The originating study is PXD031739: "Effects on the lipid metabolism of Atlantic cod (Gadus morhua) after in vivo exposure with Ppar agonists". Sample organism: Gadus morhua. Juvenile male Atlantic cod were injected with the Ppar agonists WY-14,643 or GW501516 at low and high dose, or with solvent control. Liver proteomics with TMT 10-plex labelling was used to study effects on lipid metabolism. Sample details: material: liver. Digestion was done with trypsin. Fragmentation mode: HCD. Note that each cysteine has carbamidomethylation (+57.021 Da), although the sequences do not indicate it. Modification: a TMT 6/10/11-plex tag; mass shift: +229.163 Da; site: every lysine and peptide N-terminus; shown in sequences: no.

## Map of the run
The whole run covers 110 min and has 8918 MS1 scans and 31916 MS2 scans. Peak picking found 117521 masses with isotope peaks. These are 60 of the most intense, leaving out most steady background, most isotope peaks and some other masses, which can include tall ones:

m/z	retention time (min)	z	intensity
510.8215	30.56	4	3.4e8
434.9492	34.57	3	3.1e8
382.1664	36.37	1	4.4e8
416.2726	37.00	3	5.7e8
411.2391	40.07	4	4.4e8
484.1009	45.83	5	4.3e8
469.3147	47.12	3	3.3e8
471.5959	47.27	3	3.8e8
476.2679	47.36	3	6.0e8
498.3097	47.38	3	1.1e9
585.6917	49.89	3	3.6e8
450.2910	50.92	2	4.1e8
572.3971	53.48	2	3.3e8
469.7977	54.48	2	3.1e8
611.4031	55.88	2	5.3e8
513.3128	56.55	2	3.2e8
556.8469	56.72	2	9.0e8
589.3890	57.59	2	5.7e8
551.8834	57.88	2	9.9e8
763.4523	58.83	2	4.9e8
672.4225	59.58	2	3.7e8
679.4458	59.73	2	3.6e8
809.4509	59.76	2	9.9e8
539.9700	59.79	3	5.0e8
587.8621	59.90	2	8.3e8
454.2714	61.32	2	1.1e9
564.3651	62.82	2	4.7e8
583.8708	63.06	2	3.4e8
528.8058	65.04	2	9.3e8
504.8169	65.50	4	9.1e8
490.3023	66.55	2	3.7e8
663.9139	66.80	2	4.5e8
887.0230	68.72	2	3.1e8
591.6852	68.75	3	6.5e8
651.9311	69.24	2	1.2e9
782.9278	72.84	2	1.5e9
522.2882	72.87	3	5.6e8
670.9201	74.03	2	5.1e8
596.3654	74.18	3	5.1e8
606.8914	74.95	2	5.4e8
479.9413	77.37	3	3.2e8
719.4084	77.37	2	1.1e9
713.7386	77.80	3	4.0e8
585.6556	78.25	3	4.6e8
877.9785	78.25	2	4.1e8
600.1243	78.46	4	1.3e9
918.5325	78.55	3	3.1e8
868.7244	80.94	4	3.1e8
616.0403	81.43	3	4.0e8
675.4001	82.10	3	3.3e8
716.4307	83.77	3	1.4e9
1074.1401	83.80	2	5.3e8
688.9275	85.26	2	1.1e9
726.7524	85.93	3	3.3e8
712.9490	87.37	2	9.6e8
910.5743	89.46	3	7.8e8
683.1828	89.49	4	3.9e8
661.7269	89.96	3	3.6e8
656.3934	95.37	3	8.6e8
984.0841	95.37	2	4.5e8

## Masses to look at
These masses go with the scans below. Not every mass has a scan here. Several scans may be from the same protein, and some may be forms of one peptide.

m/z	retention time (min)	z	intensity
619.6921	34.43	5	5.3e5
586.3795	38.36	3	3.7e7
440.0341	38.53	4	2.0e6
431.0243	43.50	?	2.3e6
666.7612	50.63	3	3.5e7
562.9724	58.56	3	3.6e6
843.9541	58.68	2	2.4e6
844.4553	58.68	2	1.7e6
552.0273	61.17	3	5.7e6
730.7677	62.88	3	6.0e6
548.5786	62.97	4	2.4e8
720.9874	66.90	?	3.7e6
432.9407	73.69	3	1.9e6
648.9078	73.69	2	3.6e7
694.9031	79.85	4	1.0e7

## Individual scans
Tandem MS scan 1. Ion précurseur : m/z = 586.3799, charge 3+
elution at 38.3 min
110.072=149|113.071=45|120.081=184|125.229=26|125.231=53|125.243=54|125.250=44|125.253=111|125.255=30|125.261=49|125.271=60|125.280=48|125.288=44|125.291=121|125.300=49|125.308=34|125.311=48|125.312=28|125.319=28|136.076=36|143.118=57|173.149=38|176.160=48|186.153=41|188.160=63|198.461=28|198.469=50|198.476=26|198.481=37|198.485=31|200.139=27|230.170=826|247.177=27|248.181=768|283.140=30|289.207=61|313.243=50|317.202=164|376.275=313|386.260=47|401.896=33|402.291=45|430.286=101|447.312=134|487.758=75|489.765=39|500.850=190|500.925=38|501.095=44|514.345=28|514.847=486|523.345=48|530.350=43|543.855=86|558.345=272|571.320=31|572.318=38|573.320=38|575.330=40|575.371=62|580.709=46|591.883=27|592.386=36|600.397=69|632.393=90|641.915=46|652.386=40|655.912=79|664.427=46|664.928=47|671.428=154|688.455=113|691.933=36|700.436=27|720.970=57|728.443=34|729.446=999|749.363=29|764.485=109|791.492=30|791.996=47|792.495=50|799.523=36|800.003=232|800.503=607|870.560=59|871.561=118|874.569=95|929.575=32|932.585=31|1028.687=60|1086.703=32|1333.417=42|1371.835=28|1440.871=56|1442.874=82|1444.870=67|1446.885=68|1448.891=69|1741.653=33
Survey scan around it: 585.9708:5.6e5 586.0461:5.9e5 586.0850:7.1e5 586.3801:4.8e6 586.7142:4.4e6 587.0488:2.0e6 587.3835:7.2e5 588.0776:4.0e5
Fragment assignments: [(729.446, "y5"), (230.170, "whole tag"), (514.847, "b5(2+)"), (376.275, "y1"), (558.345, "b3"), (317.202, "b1"), (671.428, "b4"), (447.312, "y2"), (430.286, "b2"), (632.393, "y4"), (543.855, "y6(2+)"), (655.912, "b8(2+)"), (600.397, "y7(2+)"), (575.371, "y3"), (289.207, "a1"), (1028.687, "b5"), (720.970, "y9(2+)"), (664.928, "y8(2+) isotope"), (664.427, "y8(2+)"), (580.709, "parent-NH3(3+)"), (402.291, "a2"), (530.350, "a3"), (592.386, "b7(2+) isotope"), (1086.703, "y6"), (283.140, "int(PGQ)"), (591.883, "b7(2+)")]
Candidates: {"SLQLKPGQAK": 0.99}

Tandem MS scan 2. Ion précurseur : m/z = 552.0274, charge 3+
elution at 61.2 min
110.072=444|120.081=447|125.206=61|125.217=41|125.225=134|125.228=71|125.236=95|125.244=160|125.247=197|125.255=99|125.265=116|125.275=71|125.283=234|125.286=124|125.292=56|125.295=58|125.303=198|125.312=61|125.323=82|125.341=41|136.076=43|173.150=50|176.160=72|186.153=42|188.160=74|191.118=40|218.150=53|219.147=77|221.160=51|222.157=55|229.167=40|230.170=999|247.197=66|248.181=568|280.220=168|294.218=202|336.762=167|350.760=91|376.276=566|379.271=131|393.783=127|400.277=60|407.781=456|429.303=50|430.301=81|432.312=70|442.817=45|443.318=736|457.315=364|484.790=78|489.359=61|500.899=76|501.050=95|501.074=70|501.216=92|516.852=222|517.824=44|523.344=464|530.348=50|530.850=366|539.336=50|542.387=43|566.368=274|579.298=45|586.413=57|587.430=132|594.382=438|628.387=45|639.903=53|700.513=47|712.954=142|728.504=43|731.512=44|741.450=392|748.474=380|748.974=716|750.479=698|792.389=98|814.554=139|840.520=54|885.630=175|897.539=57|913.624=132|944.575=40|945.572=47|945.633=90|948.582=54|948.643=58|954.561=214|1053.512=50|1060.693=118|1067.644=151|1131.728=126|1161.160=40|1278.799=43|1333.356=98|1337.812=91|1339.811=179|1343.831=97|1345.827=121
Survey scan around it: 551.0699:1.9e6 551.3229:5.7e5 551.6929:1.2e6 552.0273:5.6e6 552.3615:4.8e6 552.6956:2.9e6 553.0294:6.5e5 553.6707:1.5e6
Fragment assignments: [(230.170, "whole tag"), (376.276, "y1"), (523.344, "y2"), (407.781, "b4(2+)"), (120.081, "Imm-F"), (594.382, "y3"), (741.450, "y4"), (530.850, "b6(2+)"), (457.315, "b5(2+)"), (566.368, "b7(2+)"), (954.561, "y7"), (294.218, "b1(2+)"), (885.630, "a5"), (1067.644, "y8"), (814.554, "b4"), (913.624, "b5"), (587.430, "b1"), (379.271, "b3(2+)"), (1131.728, "b7"), (1060.693, "b6"), (350.760, "b2(2+)"), (897.539, "y6"), (840.520, "y5"), (639.903, "b8(2+)"), (700.513, "b2"), (1278.799, "b8")]
Candidates: {"KIGGVFAFK": 0.99}

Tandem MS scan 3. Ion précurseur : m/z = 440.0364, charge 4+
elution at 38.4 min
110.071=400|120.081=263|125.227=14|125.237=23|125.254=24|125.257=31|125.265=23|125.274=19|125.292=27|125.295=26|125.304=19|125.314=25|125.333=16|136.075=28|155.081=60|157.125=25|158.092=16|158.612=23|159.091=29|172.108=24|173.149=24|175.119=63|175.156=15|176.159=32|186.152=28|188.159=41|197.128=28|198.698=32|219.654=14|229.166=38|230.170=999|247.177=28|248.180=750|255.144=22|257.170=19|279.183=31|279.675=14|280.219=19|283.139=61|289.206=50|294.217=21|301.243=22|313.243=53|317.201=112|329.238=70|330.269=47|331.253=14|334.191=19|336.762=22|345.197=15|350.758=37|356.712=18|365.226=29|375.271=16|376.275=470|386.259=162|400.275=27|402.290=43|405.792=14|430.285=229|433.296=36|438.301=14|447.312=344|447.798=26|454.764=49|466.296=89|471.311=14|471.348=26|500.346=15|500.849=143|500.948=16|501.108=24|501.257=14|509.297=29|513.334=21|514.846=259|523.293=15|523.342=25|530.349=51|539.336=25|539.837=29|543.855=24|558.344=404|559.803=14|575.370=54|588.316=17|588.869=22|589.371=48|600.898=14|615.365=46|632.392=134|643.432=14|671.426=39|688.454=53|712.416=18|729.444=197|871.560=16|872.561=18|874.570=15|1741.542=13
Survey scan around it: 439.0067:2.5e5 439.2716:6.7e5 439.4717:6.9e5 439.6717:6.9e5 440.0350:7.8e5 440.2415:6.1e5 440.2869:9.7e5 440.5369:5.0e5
The same neutral mass as scan 1, at another charge and at about the same time. Recurring here: that scan's b4, b5(2+), y1, y2, y3, y4, y5 and y6(2+).
Fragment assignments: [(230.170, "whole tag"), (376.275, "y1"), (558.344, "b3"), (447.312, "y2"), (514.846, "b5(2+)"), (430.285, "b2"), (729.444, "y5"), (632.392, "y4"), (317.201, "b1"), (283.139, "int(PGQ)"), (575.370, "y3"), (530.349, "a3"), (289.206, "a1"), (615.365, "y4-NH3"), (402.290, "a2"), (671.426, "b4"), (365.226, "y5(2+)"), (543.855, "y6(2+)"), (712.416, "y5-NH3"), (356.712, "y5-NH3(2+)"), (643.432, "a4"), (279.675, "y3-NH3(2+)")]
Candidates: {"SLQLKPGQAK": 0.99}

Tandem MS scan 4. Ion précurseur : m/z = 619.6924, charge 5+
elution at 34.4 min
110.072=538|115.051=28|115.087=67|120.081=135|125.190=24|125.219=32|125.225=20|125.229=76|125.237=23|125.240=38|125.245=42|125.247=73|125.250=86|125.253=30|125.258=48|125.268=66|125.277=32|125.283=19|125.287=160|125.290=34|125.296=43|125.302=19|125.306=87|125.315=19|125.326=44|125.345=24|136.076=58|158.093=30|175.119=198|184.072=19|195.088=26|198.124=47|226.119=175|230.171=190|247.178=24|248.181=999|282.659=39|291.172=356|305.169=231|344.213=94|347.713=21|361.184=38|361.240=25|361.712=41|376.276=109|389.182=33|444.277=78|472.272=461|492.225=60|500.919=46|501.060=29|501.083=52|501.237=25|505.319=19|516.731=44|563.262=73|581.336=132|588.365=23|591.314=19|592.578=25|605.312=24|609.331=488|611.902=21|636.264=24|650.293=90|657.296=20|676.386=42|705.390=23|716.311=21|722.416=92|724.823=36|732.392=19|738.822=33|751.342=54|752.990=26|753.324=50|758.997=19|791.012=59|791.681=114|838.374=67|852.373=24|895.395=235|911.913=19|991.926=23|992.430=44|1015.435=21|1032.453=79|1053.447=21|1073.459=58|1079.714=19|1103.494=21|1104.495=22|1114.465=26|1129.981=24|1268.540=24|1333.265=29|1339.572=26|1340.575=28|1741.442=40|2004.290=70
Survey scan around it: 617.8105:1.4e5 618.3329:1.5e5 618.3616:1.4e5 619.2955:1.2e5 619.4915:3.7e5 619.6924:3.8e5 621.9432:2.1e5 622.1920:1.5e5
Fragment assignments: -
Candidates: unidentified

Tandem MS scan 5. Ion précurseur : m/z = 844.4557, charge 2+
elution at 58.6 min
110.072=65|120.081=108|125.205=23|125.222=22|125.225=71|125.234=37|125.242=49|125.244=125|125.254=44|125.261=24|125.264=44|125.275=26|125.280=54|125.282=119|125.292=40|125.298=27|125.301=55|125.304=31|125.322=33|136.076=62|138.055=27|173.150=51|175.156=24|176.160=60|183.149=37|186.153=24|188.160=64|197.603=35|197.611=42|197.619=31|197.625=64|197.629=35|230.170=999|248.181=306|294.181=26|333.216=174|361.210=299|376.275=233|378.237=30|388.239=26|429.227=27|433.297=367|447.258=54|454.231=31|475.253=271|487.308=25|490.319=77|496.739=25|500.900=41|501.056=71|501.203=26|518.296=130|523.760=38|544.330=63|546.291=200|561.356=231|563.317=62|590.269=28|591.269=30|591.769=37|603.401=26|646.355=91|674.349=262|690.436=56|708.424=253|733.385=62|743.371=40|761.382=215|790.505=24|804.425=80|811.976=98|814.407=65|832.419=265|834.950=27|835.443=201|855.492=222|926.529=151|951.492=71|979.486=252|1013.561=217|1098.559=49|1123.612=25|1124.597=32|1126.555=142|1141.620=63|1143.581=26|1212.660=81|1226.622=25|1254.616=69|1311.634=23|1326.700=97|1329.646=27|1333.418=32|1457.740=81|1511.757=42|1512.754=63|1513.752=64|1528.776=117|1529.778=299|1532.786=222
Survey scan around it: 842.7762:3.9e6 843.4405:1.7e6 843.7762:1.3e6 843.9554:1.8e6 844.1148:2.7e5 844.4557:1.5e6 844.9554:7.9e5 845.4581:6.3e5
Fragment assignments: [(230.170, "whole tag"), (433.297, "y2"), (361.210, "b1"), (475.253, "b2"), (832.419, "b6"), (674.349, "b4"), (708.424, "y4"), (979.486, "b7"), (376.275, "y1"), (561.356, "y3"), (855.492, "y5"), (1013.561, "y7"), (761.382, "b5"), (835.443, "parent-NH3(2+)"), (546.291, "b3"), (333.216, "a1"), (926.529, "y6"), (1126.555, "b8"), (518.296, "a3"), (120.081, "Imm-F"), (1326.700, "y10"), (646.355, "a4"), (1212.660, "y9"), (804.425, "a6"), (951.492, "a7"), (1254.616, "b9"), (814.407, "b6-H2O"), (1141.620, "y8"), (544.330, "y3-NH3"), (733.385, "a5"), (447.258, "a2"), (1098.559, "a8"), (743.371, "b5-H2O"), (1124.597, "y8-NH3"), (834.950, "parent-H2O(2+)"), (1226.622, "a9"), (1123.612, "y8-H2O"), (1311.634, "b10")]
Candidates: {"MNAQSAFFQGK as its M+1 isotope": 0.99}

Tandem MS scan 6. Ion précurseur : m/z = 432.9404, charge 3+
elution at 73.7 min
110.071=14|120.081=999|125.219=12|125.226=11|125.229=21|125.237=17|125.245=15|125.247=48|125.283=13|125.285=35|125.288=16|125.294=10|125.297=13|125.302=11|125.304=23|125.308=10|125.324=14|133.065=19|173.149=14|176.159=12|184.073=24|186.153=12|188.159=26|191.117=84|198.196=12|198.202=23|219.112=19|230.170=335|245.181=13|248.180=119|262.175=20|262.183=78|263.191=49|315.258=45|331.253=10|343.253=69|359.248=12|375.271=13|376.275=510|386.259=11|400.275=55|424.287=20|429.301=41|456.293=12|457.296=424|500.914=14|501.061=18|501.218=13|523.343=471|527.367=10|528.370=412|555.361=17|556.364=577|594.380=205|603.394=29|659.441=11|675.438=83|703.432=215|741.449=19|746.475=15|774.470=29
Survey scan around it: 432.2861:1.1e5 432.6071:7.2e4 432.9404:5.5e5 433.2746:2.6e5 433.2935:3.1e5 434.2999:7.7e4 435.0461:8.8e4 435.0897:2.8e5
Against scan 2, the neutral mass is about 357.26 Da lighter. Recurring here: that scan's y1, y2, y3 and y4. Shifted by that mass: scan 2's b2 to 343.253 (b1 here), b4 to 457.296 (b3 here), b5 to 556.364 (b4 here), b6 to 703.432 (b5 here), b7 to 774.470 (b6 here).
Fragment assignments: [(120.081, "Imm-F"), (556.364, "b4"), (376.275, "y1"), (523.343, "y2"), (457.296, "b3"), (528.370, "a4"), (230.170, "whole tag"), (703.432, "b5"), (594.380, "y3"), (191.117, "int(FA-CO)"), (675.438, "a5"), (343.253, "b1"), (400.275, "b2"), (315.258, "a1"), (429.301, "a3"), (774.470, "b6"), (262.175, "y2(2+)"), (219.112, "int(FA)"), (741.449, "y4"), (746.475, "a6"), (359.248, "y1-NH3")]
Candidates: {"IGGVFAFK": 0.99}

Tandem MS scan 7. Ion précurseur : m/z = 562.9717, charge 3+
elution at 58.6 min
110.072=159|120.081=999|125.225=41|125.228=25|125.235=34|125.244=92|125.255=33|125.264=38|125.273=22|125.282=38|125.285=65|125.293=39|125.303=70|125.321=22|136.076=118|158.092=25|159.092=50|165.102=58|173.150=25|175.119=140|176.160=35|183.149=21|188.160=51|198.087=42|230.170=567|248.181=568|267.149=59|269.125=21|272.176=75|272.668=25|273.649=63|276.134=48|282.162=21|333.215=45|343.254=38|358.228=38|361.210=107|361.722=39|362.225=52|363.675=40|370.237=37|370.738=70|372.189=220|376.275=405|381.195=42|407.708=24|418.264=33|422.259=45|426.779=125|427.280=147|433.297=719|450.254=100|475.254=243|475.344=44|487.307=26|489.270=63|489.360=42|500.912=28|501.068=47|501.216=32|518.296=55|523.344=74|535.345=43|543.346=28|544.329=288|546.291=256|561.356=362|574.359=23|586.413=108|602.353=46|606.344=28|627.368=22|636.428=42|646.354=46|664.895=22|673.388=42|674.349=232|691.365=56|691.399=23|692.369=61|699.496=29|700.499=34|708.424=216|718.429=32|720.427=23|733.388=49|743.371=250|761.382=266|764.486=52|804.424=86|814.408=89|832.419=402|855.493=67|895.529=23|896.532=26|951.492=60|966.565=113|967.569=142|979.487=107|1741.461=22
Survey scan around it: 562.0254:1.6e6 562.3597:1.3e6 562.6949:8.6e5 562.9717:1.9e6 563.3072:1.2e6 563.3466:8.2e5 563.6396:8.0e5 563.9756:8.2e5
Fragment assignments: [(120.081, "Imm-F"), (433.297, "y2"), (230.170, "whole tag"), (376.275, "y1"), (832.419, "b6"), (561.356, "y3"), (544.329, "y3-NH3"), (761.382, "b5"), (546.291, "b3"), (743.371, "b5-H2O"), (475.254, "b2"), (674.349, "b4"), (708.424, "y4"), (361.210, "b1"), (979.487, "b7"), (814.408, "b6-H2O"), (804.424, "a6"), (855.493, "y5"), (951.492, "a7"), (518.296, "a3"), (733.388, "a5"), (276.134, "int(FQ)"), (646.354, "a4"), (333.215, "a1"), (543.346, "y3-H2O"), (272.668, "y3-NH3(2+)"), (691.399, "y4-NH3")]
Candidates: {"MNAQSAFFQGK": 0.99}

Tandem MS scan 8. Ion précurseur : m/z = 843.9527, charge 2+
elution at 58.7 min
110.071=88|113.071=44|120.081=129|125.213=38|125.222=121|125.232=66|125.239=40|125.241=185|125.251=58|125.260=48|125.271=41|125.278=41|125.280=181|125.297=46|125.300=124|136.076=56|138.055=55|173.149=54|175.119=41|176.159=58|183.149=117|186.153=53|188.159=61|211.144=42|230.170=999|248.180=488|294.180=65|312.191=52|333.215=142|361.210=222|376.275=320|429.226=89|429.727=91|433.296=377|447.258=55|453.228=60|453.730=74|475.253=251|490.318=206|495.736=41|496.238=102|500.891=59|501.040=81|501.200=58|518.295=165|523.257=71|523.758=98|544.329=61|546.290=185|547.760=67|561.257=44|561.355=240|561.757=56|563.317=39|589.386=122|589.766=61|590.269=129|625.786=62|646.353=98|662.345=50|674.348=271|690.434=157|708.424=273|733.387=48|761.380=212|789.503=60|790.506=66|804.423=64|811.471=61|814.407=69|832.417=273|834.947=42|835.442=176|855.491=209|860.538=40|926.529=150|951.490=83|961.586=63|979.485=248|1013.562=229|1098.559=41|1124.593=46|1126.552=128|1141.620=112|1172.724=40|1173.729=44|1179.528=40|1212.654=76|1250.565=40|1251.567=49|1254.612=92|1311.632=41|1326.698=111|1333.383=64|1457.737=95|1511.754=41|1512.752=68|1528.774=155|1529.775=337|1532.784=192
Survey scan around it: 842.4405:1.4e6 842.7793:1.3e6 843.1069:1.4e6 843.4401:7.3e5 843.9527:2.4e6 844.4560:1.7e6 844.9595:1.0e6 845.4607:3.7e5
The same neutral mass as scan 7, at another charge and at about the same time. The peaks in common include that scan's b5, b6, b7, y1, y2, y3, y4 and y5.
Fragment assignments: [(230.170, "whole tag"), (433.296, "y2"), (376.275, "y1"), (708.424, "y4"), (832.417, "b6"), (674.348, "b4"), (475.253, "b2"), (979.485, "b7"), (561.355, "y3"), (1013.562, "y7"), (361.210, "b1"), (761.380, "b5"), (855.491, "y5"), (546.290, "b3"), (835.442, "parent-NH3(2+)"), (518.295, "a3"), (926.529, "y6"), (333.215, "a1"), (120.081, "Imm-F"), (1126.552, "b8"), (1141.620, "y8"), (1326.698, "y10"), (646.353, "a4"), (1254.612, "b9"), (951.490, "a7"), (1212.654, "y9"), (814.407, "b6-H2O"), (804.423, "a6"), (544.329, "y3-NH3"), (447.258, "a2"), (733.387, "a5"), (1124.593, "y8-NH3"), (834.947, "parent-H2O(2+)"), (1098.559, "a8"), (1311.632, "b10")]
Candidates: {"MNAQSAFFQGK": 0.99}

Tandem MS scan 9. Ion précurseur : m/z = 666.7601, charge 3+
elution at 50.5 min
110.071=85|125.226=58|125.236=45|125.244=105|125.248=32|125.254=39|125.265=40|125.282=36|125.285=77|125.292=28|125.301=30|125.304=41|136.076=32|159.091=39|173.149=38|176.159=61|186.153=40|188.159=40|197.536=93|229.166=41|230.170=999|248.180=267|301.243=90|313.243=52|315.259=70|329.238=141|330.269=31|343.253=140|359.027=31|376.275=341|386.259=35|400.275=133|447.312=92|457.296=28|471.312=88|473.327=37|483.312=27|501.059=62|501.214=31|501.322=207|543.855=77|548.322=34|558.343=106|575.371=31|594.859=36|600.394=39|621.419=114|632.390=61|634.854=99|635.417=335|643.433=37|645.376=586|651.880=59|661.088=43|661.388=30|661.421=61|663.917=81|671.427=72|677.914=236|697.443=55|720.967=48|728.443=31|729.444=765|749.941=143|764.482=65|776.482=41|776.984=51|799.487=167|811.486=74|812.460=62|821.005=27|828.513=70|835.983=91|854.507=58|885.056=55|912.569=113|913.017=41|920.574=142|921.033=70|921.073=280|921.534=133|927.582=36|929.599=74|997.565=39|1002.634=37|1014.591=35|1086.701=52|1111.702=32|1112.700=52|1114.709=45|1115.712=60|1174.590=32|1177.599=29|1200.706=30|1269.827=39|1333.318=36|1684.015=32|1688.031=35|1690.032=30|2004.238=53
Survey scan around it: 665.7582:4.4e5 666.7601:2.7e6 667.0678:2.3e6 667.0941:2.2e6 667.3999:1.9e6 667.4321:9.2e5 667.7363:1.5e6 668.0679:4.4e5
Relative to scan 1, this peptide measures about 241.14 Da heavier. The peaks in common include that scan's y2, y3, y4, y5, y6, y6(2+), y7(2+) and y9(2+). Shifted by that mass: that scan's b1 to 558.343 (b3 here), b2 to 671.427 (b4 here), b3 to 799.487 (b5 here), b4 to 912.569 (b6 here), b5 to 1269.827 (b7 here).
Fragment assignments: [(230.170, "whole tag"), (729.444, "y5"), (376.275, "y1"), (635.417, "b7(2+)"), (799.487, "b5"), (343.253, "b1"), (912.569, "b6"), (558.343, "b3"), (447.312, "y2"), (471.312, "b2"), (543.855, "y6(2+)"), (671.427, "b4"), (828.513, "y11(2+)"), (315.259, "a1"), (764.482, "y10(2+)"), (661.421, "parent-NH3(3+) isotope"), (632.390, "y4"), (1086.701, "y6"), (776.984, "b10(2+) isotope"), (720.967, "y9(2+)"), (661.088, "parent-NH3(3+)"), (776.482, "b10(2+)"), (600.394, "y7(2+)"), (1269.827, "b7"), (643.433, "a4"), (575.371, "y3")]
Candidates: {"LQSLQLKPGQAK": 0.99}

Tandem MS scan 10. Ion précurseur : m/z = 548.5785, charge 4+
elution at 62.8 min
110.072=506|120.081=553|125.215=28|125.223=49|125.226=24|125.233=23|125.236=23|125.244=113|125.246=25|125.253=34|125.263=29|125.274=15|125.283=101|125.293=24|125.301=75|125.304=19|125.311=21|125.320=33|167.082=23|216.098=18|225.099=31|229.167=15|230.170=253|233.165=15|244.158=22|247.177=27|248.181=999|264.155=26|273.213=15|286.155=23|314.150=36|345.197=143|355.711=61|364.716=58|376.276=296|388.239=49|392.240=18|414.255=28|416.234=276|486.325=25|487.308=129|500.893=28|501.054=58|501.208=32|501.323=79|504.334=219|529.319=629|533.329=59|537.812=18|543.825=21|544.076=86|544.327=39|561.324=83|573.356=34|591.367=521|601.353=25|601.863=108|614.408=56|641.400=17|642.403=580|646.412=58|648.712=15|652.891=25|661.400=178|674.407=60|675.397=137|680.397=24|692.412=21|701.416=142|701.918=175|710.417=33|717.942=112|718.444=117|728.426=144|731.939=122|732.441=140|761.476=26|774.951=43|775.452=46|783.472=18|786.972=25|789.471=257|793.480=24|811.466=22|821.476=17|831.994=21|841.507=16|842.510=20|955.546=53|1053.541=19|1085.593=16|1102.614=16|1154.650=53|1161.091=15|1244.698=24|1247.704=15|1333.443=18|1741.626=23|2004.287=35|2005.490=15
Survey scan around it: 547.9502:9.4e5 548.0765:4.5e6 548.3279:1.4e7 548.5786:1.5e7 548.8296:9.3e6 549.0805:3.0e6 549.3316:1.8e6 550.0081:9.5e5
Fragment assignments: [(120.081, "Imm-F"), (591.367, "y3"), (110.072, "Imm-H"), (376.276, "y1"), (230.170, "whole tag"), (504.334, "y2"), (728.426, "y4"), (732.441, "b10(2+) isotope"), (675.397, "b9(2+)"), (487.308, "y2-NH3"), (731.939, "b10(2+)"), (601.863, "b8(2+)"), (544.076, "parent-NH3(4+)"), (355.711, "y4-H2O(2+)"), (364.716, "y4(2+)"), (544.327, "parent-NH3(4+) isotope"), (573.356, "y3-H2O"), (710.417, "y4-H2O"), (786.972, "y11(2+)"), (486.325, "y2-H2O"), (244.158, "y2-NH3(2+)"), (543.825, "parent-H2O(4+)"), (842.510, "y5 isotope"), (841.507, "y5")]
Candidates: {"QLM[Oxidation]RTLTLFLHSQK as its M+1 isotope": 0.99}

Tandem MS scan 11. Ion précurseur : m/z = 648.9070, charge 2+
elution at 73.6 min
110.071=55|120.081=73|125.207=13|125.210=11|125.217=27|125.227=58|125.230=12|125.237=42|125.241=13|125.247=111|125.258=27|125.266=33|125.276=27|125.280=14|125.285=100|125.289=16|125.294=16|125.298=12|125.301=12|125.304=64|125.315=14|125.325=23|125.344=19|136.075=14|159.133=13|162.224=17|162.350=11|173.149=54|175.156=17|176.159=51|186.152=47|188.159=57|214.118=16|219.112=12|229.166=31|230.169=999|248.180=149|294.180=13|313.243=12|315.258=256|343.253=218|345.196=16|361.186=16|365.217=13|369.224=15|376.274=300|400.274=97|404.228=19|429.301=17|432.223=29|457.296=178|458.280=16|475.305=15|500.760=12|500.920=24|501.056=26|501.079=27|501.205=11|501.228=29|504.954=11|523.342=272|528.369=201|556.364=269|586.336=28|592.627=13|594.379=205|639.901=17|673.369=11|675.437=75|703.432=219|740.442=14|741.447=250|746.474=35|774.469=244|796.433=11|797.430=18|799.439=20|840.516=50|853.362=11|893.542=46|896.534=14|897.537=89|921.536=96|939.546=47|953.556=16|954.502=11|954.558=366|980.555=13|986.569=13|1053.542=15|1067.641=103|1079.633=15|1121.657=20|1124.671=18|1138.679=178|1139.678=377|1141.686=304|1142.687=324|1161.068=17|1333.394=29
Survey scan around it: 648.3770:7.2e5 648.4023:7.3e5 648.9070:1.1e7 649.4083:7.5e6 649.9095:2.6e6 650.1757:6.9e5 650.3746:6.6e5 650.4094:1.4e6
Same neutral mass as scan 6, in a different charge state and at about the same time. Shared peaks include scan 6's b3, b4, b5, b6, y1, y2, y3 and y4.
Fragment assignments: [(230.169, "whole tag"), (954.558, "y7"), (376.274, "y1"), (523.342, "y2"), (556.364, "b4"), (315.258, "a1"), (741.447, "y4"), (774.469, "b6"), (703.432, "b5"), (343.253, "b1"), (594.379, "y3"), (528.369, "a4"), (457.296, "b3"), (400.274, "b2"), (921.536, "b7"), (897.537, "y6"), (675.437, "a5"), (120.081, "Imm-F"), (840.516, "y5"), (893.542, "a7"), (746.474, "a6"), (429.301, "a3"), (639.901, "parent-H2O(2+)"), (361.186, "int(GGVF)"), (214.118, "int(GGV)"), (219.112, "int(FA)")]
Candidates: {"IGGVFAFK": 0.99}

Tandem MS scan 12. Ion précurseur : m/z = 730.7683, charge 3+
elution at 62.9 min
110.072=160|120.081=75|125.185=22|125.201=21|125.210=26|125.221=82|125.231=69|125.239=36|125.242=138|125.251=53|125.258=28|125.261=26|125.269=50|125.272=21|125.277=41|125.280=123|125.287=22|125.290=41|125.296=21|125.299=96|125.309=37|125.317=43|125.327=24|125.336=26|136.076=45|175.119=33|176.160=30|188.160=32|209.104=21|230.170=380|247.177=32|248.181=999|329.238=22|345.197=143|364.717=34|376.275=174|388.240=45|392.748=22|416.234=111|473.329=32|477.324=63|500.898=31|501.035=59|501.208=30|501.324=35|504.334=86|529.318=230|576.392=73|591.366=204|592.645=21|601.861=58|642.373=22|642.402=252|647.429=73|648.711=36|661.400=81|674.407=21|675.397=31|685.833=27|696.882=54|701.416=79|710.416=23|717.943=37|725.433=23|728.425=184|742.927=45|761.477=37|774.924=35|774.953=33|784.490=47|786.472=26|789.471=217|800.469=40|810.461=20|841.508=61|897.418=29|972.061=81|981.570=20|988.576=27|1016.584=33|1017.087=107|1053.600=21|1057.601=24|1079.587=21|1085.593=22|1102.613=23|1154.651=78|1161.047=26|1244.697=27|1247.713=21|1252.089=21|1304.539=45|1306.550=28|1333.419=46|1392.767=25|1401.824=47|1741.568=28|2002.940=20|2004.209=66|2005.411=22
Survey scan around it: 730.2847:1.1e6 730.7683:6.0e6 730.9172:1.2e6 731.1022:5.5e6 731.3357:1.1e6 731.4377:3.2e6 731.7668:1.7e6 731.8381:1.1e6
Fragment assignments: [(230.170, "whole tag"), (591.366, "y3"), (728.425, "y4"), (376.275, "y1"), (110.072, "Imm-H"), (504.334, "y2"), (120.081, "Imm-F"), (841.508, "y5"), (601.861, "b8(2+)"), (800.469, "b11(2+)"), (364.717, "y4(2+)"), (675.397, "b9(2+)"), (988.576, "b6"), (710.416, "y4-H2O")]
Candidates: {"QLM[Oxidation]RTLTLFLHSQK": 0.85, "none of these": 0.15}

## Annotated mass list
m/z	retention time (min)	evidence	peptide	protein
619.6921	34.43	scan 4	unknown	-
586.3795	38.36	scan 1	SLQLKPGQAK	scp2b
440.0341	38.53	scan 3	SLQLKPGQAK	scp2b
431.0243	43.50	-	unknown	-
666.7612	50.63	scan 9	LQSLQLKPGQAK	scp2b
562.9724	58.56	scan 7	MNAQSAFFQGK	scp2b
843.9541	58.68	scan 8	MNAQSAFFQGK	scp2b
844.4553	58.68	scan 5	MNAQSAFFQGK as its M+1 isotope	scp2b
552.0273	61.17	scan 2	KIGGVFAFK	scp2b
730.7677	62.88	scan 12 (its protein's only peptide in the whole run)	QLM[Oxidation]RTLTLFLHSQK	Regulation of nuclear pre-mRNA domain-containing protein 1A-like (A0A8C5AUP6) (rests on one peptide)
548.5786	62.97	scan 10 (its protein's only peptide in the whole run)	QLM[Oxidation]RTLTLFLHSQK as its M+1 isotope	Regulation of nuclear pre-mRNA domain-containing protein 1A-like (A0A8C5AUP6) (rests on one peptide)
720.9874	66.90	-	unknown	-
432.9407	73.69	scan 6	IGGVFAFK	scp2b
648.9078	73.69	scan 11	IGGVFAFK	scp2b
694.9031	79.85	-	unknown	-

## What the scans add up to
- Scans 1, 2, 3, 5, 6, 7, 8, 9 and 11: 5 peptides of Sterol carrier protein 2b (scp2b, A0A8C5D0G5). These scans cover residues 151-159, 209-219 and 232-243 of its 244 residues.